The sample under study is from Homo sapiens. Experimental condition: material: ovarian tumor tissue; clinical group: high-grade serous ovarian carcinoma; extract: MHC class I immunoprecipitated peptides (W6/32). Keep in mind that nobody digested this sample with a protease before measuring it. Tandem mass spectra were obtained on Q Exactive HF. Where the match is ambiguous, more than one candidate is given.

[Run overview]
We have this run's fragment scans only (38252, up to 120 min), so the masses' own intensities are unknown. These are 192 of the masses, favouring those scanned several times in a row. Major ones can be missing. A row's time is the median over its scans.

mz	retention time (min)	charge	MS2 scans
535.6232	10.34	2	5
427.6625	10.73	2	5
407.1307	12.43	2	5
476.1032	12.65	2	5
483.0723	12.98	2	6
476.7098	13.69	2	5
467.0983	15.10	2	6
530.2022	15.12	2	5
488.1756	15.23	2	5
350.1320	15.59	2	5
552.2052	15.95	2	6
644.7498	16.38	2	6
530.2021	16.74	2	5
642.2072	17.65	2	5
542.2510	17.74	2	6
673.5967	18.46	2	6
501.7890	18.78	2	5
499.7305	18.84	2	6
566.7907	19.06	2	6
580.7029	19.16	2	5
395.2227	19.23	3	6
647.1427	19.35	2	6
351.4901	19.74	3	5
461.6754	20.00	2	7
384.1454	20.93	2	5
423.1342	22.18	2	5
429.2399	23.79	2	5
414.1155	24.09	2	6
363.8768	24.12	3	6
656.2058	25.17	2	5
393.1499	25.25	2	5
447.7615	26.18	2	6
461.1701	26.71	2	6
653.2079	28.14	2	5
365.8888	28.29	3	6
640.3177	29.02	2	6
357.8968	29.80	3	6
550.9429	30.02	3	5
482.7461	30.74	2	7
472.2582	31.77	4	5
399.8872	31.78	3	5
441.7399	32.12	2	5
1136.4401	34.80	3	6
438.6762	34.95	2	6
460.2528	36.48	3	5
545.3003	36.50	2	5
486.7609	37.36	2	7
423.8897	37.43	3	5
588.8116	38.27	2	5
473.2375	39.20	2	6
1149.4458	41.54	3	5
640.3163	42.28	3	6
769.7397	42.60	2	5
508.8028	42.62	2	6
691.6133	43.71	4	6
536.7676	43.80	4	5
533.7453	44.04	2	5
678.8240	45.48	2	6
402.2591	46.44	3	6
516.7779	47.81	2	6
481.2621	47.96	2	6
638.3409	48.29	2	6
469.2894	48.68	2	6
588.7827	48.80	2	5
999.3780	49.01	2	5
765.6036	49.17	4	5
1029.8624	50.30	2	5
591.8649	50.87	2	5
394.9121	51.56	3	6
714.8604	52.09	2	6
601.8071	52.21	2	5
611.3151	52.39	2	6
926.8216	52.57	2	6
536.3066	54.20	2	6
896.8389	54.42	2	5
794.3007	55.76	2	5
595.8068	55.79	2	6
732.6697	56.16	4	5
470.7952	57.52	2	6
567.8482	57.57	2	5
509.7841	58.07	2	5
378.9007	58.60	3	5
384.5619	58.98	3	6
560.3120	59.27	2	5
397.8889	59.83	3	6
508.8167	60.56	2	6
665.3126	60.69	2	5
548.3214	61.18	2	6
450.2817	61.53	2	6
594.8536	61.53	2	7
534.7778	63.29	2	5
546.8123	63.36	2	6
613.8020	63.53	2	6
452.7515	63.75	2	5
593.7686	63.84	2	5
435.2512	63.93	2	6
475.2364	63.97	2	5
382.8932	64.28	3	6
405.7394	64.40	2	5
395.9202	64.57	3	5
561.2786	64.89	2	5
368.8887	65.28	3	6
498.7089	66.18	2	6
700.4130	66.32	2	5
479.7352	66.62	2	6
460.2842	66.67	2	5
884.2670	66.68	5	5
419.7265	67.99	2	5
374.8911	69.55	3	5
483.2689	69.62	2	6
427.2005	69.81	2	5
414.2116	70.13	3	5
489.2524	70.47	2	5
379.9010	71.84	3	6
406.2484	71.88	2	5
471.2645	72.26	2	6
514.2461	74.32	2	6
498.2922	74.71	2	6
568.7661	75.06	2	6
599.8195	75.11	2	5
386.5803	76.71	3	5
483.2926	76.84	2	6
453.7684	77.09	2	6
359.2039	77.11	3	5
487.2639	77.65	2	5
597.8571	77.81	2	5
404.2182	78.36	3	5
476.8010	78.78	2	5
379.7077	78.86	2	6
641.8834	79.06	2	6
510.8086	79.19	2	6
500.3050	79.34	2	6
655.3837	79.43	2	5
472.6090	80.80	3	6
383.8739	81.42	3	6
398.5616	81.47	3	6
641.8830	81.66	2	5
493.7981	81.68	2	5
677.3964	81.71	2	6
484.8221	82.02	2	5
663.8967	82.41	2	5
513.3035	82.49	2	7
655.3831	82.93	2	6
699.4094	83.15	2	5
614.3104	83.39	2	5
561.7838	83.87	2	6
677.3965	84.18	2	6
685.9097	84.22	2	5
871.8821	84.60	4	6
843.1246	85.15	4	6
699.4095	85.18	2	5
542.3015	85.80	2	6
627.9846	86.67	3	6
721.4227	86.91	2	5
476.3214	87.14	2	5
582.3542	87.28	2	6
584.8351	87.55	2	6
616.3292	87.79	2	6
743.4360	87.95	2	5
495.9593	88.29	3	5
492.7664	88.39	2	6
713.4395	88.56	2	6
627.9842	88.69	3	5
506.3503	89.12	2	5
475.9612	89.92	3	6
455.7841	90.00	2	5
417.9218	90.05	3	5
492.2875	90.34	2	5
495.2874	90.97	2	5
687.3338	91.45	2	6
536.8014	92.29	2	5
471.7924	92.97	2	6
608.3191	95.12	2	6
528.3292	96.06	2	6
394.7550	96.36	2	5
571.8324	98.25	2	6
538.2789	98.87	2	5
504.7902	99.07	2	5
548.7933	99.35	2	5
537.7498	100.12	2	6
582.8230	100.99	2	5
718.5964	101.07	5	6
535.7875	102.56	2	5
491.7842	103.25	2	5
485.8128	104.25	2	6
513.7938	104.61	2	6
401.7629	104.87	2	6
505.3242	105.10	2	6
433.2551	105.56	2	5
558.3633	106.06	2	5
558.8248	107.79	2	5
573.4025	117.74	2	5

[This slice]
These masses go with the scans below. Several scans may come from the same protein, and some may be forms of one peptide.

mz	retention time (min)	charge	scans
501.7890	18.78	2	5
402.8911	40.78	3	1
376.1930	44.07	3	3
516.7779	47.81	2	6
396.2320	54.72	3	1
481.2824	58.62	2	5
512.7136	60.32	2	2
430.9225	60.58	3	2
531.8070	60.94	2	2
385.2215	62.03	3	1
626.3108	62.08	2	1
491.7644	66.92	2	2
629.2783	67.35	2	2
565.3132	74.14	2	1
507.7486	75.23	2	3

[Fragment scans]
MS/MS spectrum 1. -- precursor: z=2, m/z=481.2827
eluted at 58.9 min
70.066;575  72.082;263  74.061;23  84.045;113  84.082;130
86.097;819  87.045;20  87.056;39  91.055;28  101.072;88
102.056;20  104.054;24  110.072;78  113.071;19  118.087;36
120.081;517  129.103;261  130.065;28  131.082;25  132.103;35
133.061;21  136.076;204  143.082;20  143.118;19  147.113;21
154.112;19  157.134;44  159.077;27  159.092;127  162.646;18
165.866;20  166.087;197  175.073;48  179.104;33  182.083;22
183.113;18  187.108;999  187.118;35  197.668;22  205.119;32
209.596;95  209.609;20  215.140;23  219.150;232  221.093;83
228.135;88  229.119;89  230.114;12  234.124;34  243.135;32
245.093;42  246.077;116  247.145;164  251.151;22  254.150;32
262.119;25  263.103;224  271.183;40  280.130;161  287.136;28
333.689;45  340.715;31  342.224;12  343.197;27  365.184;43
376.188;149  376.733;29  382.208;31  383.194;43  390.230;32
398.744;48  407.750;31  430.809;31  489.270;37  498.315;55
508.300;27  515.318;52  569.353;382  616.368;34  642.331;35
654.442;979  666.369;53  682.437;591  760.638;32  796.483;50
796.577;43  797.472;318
Explained peaks: y(1)+ +F (166.087); y(2)+ +N (280.130); b(3)+ +GRK (342.224); b(5)+ +GV (498.315); b(6)+ +A (569.353); b(7)+ +I (682.437); b(8)+ +N (796.483); b(8)++ (398.744); y(2)-H2O+ (262.119); y(2)-NH3+ (263.103); y(3)-NH3+ (376.188); b(8)-NH3++ (390.230); a(7)+ (654.442); int GVA (228.135); imm. V (72.082); imm. K-NH3 (84.082); imm. L/I (86.097); imm. N (87.056); imm. F (120.081)
ID: GRKGVAINF
Probability: 0.99
Other candidates: n/a
Protein: Eukaryotic initiation factor 4A-II (EIF4A2, Q14240) (or a close relative)

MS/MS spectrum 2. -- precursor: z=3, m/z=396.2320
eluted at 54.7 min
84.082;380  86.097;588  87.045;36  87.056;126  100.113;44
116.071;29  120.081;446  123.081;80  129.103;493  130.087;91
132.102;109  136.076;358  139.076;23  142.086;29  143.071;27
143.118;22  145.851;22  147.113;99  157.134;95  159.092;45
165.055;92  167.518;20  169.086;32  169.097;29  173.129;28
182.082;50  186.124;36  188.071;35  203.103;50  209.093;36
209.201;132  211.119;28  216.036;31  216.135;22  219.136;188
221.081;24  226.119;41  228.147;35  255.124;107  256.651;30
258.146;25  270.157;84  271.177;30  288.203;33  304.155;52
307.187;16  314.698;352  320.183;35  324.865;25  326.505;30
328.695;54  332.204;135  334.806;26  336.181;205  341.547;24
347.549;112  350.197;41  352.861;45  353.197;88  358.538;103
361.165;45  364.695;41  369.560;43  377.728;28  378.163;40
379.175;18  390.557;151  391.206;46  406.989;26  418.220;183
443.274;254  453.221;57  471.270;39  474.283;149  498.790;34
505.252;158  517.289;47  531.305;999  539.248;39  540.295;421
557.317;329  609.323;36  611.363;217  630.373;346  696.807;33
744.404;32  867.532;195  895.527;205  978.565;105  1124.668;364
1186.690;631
Explained peaks: y(1)+ +L (132.102); y(2)+ +R (288.203); y(3)+ +W (474.283); y(4)+ +G (531.305); y(5)+ +V (630.373); b(2)+ +AR (228.147); b(4)+ +SK (443.274); b(5)+ +N (557.317); b(6)++ +V (328.695); y(2)-NH3+ (271.177); y(8)-H2O++ (471.270); b(2)-NH3+ (211.119); b(5)-NH3+ (540.295); b(5)-H2O++ (270.157); b(6)-NH3++ (320.183); parent-NH3+++ (390.557); imm. K-NH3 (84.082); imm. L/I (86.097); imm. N (87.056); imm. W (159.092)
ID: ARSKNVGWRL
Probability: 0.99
Other candidates: n/a
Protein: DNA repair nuclease/redox regulator APEX1 (APEX1, P27695)

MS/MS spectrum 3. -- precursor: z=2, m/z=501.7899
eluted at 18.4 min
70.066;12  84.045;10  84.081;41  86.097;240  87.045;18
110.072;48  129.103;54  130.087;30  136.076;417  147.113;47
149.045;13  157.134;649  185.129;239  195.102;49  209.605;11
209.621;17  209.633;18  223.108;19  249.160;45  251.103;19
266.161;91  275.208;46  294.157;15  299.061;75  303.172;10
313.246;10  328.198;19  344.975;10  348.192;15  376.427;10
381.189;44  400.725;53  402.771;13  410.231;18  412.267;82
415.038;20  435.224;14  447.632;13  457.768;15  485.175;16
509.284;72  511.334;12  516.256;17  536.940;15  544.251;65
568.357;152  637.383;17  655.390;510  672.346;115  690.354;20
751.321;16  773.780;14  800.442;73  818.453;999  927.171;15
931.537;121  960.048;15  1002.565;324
Explained peaks: y(1)+ +K (147.113); y(2)+ +K (275.208); y(3)+ +H (412.267); y(4)+ +V (511.334); y(5)+ +G (568.357); y(6)+ +S (655.390); y(6)++ (328.198); y(7)+ +Y (818.453); y(8)+ +L (931.537); b(2)+ +AL (185.129); b(3)+ +Y (348.192); b(4)+ +S (435.224); y(1)-H2O+ (129.103); y(1)-NH3+ (130.087); y(6)-H2O+ (637.383); y(7)-H2O+ (800.442); y(7)-H2O++ (400.725); a(2)+ (157.134); int YS-CO (223.108); int YS (251.103); int HK (266.161); int GVH (294.157); int SGVH (381.189); imm. K-NH3 (84.081); imm. L/I (86.097); imm. H (110.072); imm. Y (136.076)
ID: ALYSGVHKK
Probability: 0.99
Other candidates: n/a
Protein: SAM and SH3 domain-containing protein 1 (SASH1, O94885)

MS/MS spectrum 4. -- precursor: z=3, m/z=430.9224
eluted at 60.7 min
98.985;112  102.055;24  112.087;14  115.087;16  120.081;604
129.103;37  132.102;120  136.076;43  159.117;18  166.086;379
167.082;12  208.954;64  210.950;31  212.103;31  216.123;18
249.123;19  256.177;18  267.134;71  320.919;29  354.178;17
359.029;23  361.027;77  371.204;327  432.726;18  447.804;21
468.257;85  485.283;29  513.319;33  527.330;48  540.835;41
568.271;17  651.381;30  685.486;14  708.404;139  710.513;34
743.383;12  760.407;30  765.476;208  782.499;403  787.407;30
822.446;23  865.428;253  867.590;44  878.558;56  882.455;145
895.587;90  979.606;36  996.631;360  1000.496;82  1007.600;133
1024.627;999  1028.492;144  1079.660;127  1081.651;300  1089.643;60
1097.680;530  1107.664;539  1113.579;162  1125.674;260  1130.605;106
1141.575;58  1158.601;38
Explained peaks: y(1)+ +F (166.086); y(2)+ +T (267.134); b(6)+ (782.499); b(7)+ +I (895.587); b(8)+ +E (1024.627); b(9)+ +T (1125.674); y(2)-H2O+ (249.123); b(6)-NH3+ (765.476); b(7)-NH3+ (878.558); b(8)-NH3+ (1007.600); b(9)-H2O+ (1107.664); a(7)+ (867.590); a(8)+ (996.631); a(9)+ (1097.680); imm. E (102.055); imm. R-NH3 (112.087); imm. F (120.081)
ID: KRILRDIETF
Probability: 0.90
Other candidates: n/a
Protein: Eukaryotic initiation factor 4A-II (EIF4A2, Q14240)
Probably mixed in: RVDPNGSRYLL (3+, m/z 430.57): y(1)+ (132.102); b(2)+ (256.177); b(3)+ (371.204); b(4)+ (468.257); y(5)+ (651.381); y(6)+ (708.404); y(7)+ (822.446); b(8)+ (882.455); b(10)+ (1158.601)

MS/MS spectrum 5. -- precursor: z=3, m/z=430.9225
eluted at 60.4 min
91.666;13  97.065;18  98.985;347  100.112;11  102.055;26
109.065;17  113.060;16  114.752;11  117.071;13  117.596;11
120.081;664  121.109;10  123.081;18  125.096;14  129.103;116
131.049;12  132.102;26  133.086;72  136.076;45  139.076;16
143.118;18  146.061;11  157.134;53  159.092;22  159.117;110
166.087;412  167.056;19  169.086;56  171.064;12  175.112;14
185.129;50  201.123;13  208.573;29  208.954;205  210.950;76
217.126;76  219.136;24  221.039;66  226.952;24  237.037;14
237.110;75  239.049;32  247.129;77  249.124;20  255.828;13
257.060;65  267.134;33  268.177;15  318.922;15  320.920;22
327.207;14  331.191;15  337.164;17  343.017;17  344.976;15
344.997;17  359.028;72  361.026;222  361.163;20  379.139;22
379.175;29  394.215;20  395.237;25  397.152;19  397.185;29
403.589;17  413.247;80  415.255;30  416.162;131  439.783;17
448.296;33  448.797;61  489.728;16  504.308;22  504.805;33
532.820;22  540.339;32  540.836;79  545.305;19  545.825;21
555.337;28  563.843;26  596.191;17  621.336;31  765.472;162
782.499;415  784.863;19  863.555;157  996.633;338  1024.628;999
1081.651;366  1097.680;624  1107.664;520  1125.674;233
The same precursor as scan 4 and at about the same time. Shared peaks include scan 4's b(6)+, b(8)+, b(9)+, y(1)+ and y(2)+.
Explained peaks: y(1)+ +F (166.087); y(2)+ +T (267.134); b(6)+ (782.499); b(7)++ +I (448.296); b(8)+ +E (1024.628); b(9)+ +T (1125.674); y(2)-H2O+ (249.124); b(2)-NH3+ (268.177); b(6)-NH3+ (765.472); b(7)-NH3++ (439.783); b(8)-NH3++ (504.308); b(9)-H2O+ (1107.664); a(8)+ (996.633); a(9)+ (1097.680); imm. E (102.055); imm. F (120.081)
ID: KRILRDIETF
Probability: 0.90
Other candidates: n/a
Protein: Eukaryotic initiation factor 4A-II (EIF4A2, Q14240)

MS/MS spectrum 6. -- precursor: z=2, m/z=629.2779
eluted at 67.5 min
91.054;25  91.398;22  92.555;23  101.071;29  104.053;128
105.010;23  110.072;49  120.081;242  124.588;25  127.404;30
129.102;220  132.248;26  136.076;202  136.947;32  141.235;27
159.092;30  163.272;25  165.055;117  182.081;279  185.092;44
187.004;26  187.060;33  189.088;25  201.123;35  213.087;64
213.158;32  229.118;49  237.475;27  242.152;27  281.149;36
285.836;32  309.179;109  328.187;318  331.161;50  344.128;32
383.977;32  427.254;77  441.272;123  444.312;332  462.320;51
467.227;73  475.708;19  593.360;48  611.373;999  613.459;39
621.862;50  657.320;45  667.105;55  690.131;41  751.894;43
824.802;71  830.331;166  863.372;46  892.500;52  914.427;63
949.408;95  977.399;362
Explained peaks: y(1)+ +Y (182.081); y(2)+ +V (281.149); y(8)+ (914.427); b(2)+ +DP (213.087); b(3)+ +M (344.128); b(8)+ (830.331); b(9)+ +F (977.399); a(2)+ (185.092); a(9)+ (949.408); imm. M (104.053); imm. F (120.081); imm. Y (136.076)
ID: DPMGKEGDFVY
Probability: 0.99
Other candidates: n/a
Protein: SAM and SH3 domain-containing protein 1 (SASH1, O94885)

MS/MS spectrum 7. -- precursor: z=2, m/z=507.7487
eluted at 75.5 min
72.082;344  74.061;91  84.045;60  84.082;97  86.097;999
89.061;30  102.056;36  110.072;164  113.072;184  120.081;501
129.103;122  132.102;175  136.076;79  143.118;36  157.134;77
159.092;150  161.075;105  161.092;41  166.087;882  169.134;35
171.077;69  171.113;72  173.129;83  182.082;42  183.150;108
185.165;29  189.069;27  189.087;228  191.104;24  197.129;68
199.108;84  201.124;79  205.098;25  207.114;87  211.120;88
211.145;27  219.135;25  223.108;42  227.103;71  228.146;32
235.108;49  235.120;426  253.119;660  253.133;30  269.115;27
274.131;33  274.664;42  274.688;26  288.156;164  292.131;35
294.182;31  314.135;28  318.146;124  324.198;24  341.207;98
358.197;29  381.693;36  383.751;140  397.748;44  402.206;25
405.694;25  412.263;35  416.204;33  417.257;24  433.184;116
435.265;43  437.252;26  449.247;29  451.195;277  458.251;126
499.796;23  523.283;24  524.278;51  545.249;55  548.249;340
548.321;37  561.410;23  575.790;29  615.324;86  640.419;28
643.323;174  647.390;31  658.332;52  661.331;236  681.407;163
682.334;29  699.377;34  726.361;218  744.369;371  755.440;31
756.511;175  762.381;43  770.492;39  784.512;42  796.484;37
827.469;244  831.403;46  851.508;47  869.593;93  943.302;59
Explained peaks: y(1)+ +F (166.087); y(2)+ +S (253.119); b(2)+ +HP (235.120); b(4)+ +TD (451.195); b(5)+ +P (548.249); b(6)+ +L (661.331); b(7)+ +T (762.381); b(7)++ (381.693); y(2)-H2O+ (235.108); b(4)-H2O+ (433.184); b(6)-H2O+ (643.323); b(7)-H2O+ (744.369); b(8)-H2O+ (831.403); b(8)-H2O++ (416.204); int TS-CO (161.092); int TS-H2O (171.077); int PT-CO (171.113); int PL-CO (183.150); int TS (189.087); int PT (199.108); int PL (211.145); int PTD (314.135); imm. T (74.061); imm. L/I (86.097); imm. H (110.072); imm. F (120.081)
ID: HPTDPLTSF
Probability: 0.99
Other candidates: n/a
Protein: Protein THEMIS2 (THEMIS2, Q5TEJ8)

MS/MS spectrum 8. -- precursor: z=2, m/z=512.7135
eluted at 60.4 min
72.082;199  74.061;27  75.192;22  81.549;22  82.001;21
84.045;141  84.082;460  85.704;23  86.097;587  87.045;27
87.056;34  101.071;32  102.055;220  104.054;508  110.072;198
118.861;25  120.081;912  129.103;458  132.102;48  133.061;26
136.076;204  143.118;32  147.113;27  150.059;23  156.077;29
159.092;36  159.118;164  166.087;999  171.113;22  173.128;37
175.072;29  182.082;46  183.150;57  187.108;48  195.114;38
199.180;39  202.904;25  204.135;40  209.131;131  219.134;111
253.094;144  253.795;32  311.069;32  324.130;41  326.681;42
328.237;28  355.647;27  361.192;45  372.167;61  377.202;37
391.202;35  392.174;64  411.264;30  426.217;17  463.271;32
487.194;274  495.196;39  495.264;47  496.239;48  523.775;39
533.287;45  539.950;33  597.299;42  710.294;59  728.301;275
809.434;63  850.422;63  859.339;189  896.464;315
Explained peaks: y(1)+ +F (166.087); b(3)+ +YAH (372.167); b(4)+ +D (487.194); b(7)+ +PSG (728.301); b(8)+ +M (859.339); b(7)-H2O+ (710.294); b(7)-H2O++ (355.647); int HD (253.094); int AHD (324.130); imm. M (104.054); imm. H (110.072); imm. F (120.081); imm. Y (136.076)
ID: YAHDPSGMF
Probability: 0.90
Other candidates: n/a
Protein: Tensin-1 (TNS1, Q9HBL0)

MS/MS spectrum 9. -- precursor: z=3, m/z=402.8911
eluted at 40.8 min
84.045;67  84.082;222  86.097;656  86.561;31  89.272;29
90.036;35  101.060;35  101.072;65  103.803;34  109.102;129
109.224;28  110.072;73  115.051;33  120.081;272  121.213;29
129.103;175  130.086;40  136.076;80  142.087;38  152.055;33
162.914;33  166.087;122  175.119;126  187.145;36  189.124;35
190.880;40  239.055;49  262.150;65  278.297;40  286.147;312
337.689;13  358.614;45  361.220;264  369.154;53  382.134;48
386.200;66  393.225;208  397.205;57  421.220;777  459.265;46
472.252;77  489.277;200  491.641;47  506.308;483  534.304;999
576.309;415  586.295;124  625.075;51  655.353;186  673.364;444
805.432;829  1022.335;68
Explained peaks: y(1)+ +R (175.119); y(2)+ +S (262.150); y(3)+ +V (361.220); y(4)+ +Q (489.277); y(5)+ +S (576.309); y(6)+ +P (673.364); b(3)+ +RTY (421.220); b(4)+ +L (534.304); y(4)-NH3+ (472.252); y(6)-H2O+ (655.353); a(3)+ (393.225); a(4)+ (506.308); imm. Q-NH3 (84.045); imm. L/I (86.097); imm. Q (101.072); imm. Y (136.076)
ID: RTYLPSQVSR
Probability: 0.99
Other candidates: n/a
Protein: Coatomer subunit beta' (COPB2, P35606)

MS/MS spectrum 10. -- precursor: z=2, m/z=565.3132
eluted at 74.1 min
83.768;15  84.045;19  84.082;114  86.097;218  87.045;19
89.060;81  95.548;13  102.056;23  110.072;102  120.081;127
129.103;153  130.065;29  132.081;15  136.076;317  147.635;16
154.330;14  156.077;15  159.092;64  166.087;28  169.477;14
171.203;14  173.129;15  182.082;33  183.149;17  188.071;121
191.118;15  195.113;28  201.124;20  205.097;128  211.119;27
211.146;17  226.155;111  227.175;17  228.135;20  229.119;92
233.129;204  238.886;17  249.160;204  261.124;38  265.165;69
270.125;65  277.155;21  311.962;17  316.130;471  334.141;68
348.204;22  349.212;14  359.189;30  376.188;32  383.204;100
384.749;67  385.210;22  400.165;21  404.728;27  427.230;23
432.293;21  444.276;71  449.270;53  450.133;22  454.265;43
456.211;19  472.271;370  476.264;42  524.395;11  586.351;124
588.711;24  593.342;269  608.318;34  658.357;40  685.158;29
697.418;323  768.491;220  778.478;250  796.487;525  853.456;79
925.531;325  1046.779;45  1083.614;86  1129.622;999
Explained peaks: y(1)+ +W (205.097); y(2)+ +E (334.141); y(5)+ +PKV (658.357); b(3)+ +ARM (359.189); b(4)+ +I (472.271); b(6)+ +PK (697.418); b(6)++ (349.212); b(7)+ +V (796.487); b(8)+ +E (925.531); y(2)-H2O+ (316.130); b(2)-NH3+ (211.119); b(4)-H2O+ (454.265); b(7)-H2O+ (778.478); a(4)+ (444.276); a(7)+ (768.491); parent+ (1129.622); imm. E-H2O (84.045); imm. K-NH3 (84.082); imm. L/I (86.097); imm. E (102.056); imm. W (159.092)
ID: ARMIPKVEW
Probability: 0.99
Other candidates: n/a
Protein: Multifunctional methyltransferase subunit TRM112-like protein (TRMT112, Q9UI30)

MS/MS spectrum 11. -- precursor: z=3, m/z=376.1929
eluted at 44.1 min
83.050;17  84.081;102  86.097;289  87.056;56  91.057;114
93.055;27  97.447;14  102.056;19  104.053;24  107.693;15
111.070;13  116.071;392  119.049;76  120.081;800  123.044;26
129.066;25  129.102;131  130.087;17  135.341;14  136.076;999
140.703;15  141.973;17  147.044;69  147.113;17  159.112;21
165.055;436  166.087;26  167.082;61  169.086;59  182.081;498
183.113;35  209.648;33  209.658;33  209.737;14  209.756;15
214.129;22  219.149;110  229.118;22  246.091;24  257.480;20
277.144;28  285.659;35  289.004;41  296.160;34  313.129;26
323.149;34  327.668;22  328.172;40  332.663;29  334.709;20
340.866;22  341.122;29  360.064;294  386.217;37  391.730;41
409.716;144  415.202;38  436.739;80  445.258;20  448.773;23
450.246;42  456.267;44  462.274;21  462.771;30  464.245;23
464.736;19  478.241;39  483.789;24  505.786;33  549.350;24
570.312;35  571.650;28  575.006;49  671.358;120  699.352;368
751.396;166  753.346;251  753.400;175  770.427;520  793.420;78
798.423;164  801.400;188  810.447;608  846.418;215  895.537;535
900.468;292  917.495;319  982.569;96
Explained peaks: y(1)+ +Y (182.081); b(2)+ +GR (214.129); b(3)+ +N (328.172); b(4)+ +K (456.267); b(5)+ +N (570.312); b(5)++ (285.659); b(6)+ +E (699.352); b(7)+ +V (798.423); b(5)-NH3++ (277.144); b(8)-H2O++ (464.245); b(8)-NH3++ (464.736); a(6)+ (671.358); a(7)+ (770.427); imm. K-NH3 (84.081); imm. N (87.056); imm. E (102.056); imm. F (120.081); imm. Y (136.076)
ID: GRNKNEVFY
Probability: 0.99
Other candidates: n/a
Protein: F-box only protein 3 (FBXO3, Q9UK99)

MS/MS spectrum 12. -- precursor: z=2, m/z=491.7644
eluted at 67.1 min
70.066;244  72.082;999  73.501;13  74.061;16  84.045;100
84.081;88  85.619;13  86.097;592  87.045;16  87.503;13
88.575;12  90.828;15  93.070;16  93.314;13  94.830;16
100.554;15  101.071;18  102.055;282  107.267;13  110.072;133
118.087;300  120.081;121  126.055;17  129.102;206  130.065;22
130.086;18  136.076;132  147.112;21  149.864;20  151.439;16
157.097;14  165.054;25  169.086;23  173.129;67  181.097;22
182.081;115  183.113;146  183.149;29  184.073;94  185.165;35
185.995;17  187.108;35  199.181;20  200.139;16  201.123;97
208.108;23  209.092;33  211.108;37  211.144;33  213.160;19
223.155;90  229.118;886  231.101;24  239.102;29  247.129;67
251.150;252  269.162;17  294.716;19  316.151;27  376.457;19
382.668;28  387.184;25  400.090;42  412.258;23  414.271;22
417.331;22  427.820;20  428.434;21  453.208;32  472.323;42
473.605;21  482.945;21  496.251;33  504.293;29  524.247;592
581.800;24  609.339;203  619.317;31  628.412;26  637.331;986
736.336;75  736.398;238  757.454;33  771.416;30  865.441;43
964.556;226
Explained peaks: y(1)+ +V (118.087); y(2)+ +E (247.129); b(2)+ +HL (251.150); b(4)+ +SD (453.208); b(5)+ +A (524.247); b(6)+ +I (637.331); b(7)+ +V (736.398); b(8)+ +E (865.441); y(2)-H2O+ (229.118); b(6)-H2O+ (619.317); a(2)+ (223.155); a(5)+ (496.251); a(6)+ (609.339); int LS-CO (173.129); int LS-H2O (183.113); int IV-CO (185.165); int LS (201.123); int IV (213.160); int LSD (316.151); int LSDA (387.184); imm. V (72.082); imm. E-H2O (84.045); imm. L/I (86.097); imm. E (102.055); imm. H (110.072)
ID: HLSDAIVEV
Probability: 0.90
Other candidates: IHSLADVEV (0.05)
More than one peptide fits the precursor and some of the fragments.
Protein: Late secretory pathway protein AVL9 homolog (AVL9, Q8NBF6)

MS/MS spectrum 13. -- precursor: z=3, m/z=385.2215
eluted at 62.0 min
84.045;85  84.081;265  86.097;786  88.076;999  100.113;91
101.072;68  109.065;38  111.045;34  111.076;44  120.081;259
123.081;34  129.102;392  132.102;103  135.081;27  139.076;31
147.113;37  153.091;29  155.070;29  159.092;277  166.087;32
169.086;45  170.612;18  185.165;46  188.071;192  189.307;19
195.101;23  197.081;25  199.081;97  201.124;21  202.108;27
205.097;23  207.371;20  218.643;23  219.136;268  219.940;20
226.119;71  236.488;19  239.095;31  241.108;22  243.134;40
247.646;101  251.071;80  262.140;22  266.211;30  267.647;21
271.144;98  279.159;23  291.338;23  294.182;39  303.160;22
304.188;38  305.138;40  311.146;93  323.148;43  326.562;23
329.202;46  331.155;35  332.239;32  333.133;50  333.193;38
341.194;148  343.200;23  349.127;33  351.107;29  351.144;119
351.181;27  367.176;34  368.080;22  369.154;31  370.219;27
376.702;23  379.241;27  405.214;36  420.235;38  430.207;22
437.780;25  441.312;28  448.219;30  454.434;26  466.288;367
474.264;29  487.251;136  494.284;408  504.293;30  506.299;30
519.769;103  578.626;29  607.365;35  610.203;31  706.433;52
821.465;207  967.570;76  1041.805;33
Explained peaks: y(1)+ +W (205.097); y(2)+ +K (333.193); y(3)+ +D (448.219); b(4)+ (494.284); b(4)++ (247.646); b(5)+ +L (607.365); b(5)++ (304.188); b(6)+ +V (706.433); b(7)+ +D (821.465); y(3)-H2O+ (430.207); a(4)+ (466.288); int VDK (343.200); imm. K-NH3 (84.081); imm. L/I (86.097); imm. W (159.092)
ID: SRIHLVDKW
Probability: 0.99
Other candidates: n/a
Protein: Scavenger receptor class B member 1 (SCARB1, Q8WTV0)

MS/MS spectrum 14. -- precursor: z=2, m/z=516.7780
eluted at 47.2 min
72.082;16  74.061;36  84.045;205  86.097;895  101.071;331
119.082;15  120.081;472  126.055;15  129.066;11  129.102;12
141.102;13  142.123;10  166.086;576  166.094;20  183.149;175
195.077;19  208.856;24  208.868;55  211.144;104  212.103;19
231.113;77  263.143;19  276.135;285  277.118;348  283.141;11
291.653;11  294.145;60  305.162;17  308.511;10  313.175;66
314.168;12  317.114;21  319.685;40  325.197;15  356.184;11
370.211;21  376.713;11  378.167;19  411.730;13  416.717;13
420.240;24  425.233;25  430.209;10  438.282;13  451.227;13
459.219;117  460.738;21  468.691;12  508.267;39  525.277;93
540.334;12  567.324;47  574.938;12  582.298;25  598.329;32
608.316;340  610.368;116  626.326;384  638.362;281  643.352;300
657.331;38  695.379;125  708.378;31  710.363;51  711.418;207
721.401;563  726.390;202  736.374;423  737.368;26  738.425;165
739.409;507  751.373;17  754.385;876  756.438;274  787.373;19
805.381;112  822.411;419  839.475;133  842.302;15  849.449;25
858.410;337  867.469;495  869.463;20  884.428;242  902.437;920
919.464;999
Explained peaks: y(1)+ +F (166.086); y(2)+ +Q (294.145); y(6)+ (751.373); y(7)+ +A (822.411); y(8)+ +P (919.464); b(2)+ +LP (211.144); b(4)+ +AR (438.282); b(5)+ +E (567.324); b(6)+ +A (638.362); b(6)++ (319.685); b(7)+ +T (739.409); b(7)++ (370.211); b(8)+ +Q (867.469); y(2)-H2O+ (276.135); y(2)-NH3+ (277.118); y(3)-NH3+ (378.167); y(7)-NH3+ (805.381); y(8)-NH3+ (902.437); y(8)-H2O++ (451.227); b(7)-H2O+ (721.401); b(8)-H2O++ (425.233); a(2)+ (183.149); a(6)+ (610.368); a(7)+ (711.418); a(8)+ (839.475); parent-NH3++ (508.267); int PAR (325.197); int PAREA (525.277); int PAREAT (626.326); imm. T (74.061); imm. E-H2O (84.045); imm. L/I (86.097); imm. Q (101.071); imm. F (120.081)
ID: LPAREATQF
Probability: 0.99
Other candidates: n/a
Protein: Growth arrest-specific protein 6 (GAS6, Q14393)

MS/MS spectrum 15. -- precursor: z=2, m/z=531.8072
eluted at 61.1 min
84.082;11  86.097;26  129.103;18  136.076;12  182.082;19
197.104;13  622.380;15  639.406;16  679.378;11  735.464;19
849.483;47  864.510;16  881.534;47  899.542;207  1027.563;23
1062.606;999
Explained peaks: y(1)+ +Y (182.082); y(5)+ (679.378); y(7)+ +GL (849.483); b(6)+ (639.406); b(8)+ +LE (881.534); b(2)-NH3+ (197.104); b(6)-NH3+ (622.380); b(7)-NH3+ (735.464); b(8)-NH3+ (864.510); parent+ (1062.606); imm. L/I (86.097); imm. Y (136.076)
ID: GRGLVRLEY
Probability: 0.99
Other candidates: n/a
Protein: DNA repair nuclease/redox regulator APEX1 (APEX1, P27695)

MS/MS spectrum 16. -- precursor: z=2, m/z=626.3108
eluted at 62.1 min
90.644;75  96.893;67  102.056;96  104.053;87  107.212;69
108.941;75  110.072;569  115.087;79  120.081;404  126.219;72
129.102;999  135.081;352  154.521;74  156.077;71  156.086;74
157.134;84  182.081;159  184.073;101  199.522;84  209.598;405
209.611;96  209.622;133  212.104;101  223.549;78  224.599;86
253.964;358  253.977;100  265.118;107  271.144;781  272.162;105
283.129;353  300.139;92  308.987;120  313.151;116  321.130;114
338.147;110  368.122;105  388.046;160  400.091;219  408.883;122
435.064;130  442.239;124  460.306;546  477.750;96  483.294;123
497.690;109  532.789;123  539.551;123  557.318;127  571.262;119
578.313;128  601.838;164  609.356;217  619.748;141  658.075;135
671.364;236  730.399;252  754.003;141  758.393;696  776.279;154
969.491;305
Explained peaks: y(1)+ +Y (182.081); y(2)+ +T (283.129); b(4)+ (557.318); b(5)+ +N (671.364); b(6)+ +S (758.393); b(8)+ +PN (969.491); y(2)-H2O+ (265.118); a(6)+ (730.399)
ID: TRWLNSPNTY
Probability: 0.99
Other candidates: n/a
Protein: Gamma-adducin (ADD3, Q9UEY8)

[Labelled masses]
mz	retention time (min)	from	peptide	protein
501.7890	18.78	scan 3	ALYSGVHKK	SASH1
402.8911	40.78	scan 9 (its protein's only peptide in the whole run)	RTYLPSQVSR	COPB2 (rests on one peptide)
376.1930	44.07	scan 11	GRNKNEVFY	FBXO3
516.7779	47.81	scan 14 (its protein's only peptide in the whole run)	LPAREATQF	GAS6 (rests on one peptide)
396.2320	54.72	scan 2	ARSKNVGWRL	APEX1
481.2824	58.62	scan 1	GRKGVAINF	EIF4A2 (or a close relative)
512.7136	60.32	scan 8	YAHDPSGMF	TNS1
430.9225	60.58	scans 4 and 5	KRILRDIETF	EIF4A2
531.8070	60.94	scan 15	GRGLVRLEY	APEX1
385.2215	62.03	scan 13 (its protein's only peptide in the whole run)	SRIHLVDKW	SCARB1 (rests on one peptide)
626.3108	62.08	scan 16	TRWLNSPNTY	ADD3
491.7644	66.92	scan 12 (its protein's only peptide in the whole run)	HLSDAIVEV	AVL9 (rests on one peptide)
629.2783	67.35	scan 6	DPMGKEGDFVY	SASH1
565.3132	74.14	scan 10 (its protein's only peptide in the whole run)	ARMIPKVEW	TRMT112 (rests on one peptide)
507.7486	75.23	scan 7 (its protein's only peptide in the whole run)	HPTDPLTSF	THEMIS2 (rests on one peptide)

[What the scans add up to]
- Scans 1, 4 and 5: 2 peptides of Eukaryotic initiation factor 4A-II (EIF4A2, Q14240). These scans cover residues 368-376 and 382-391 of its 407 residues. 1 of the peptides could also come from a close relative.
- Scans 2 and 15: 2 peptides of DNA repair nuclease/redox regulator APEX1 (APEX1, P27695). These scans cover residues 176-184 and 273-282 of its 318 residues.
- Scans 3 and 6: 2 peptides of SAM and SH3 domain-containing protein 1 (SASH1, O94885). These scans cover residues 305-313 and 426-436 of its 1247 residues.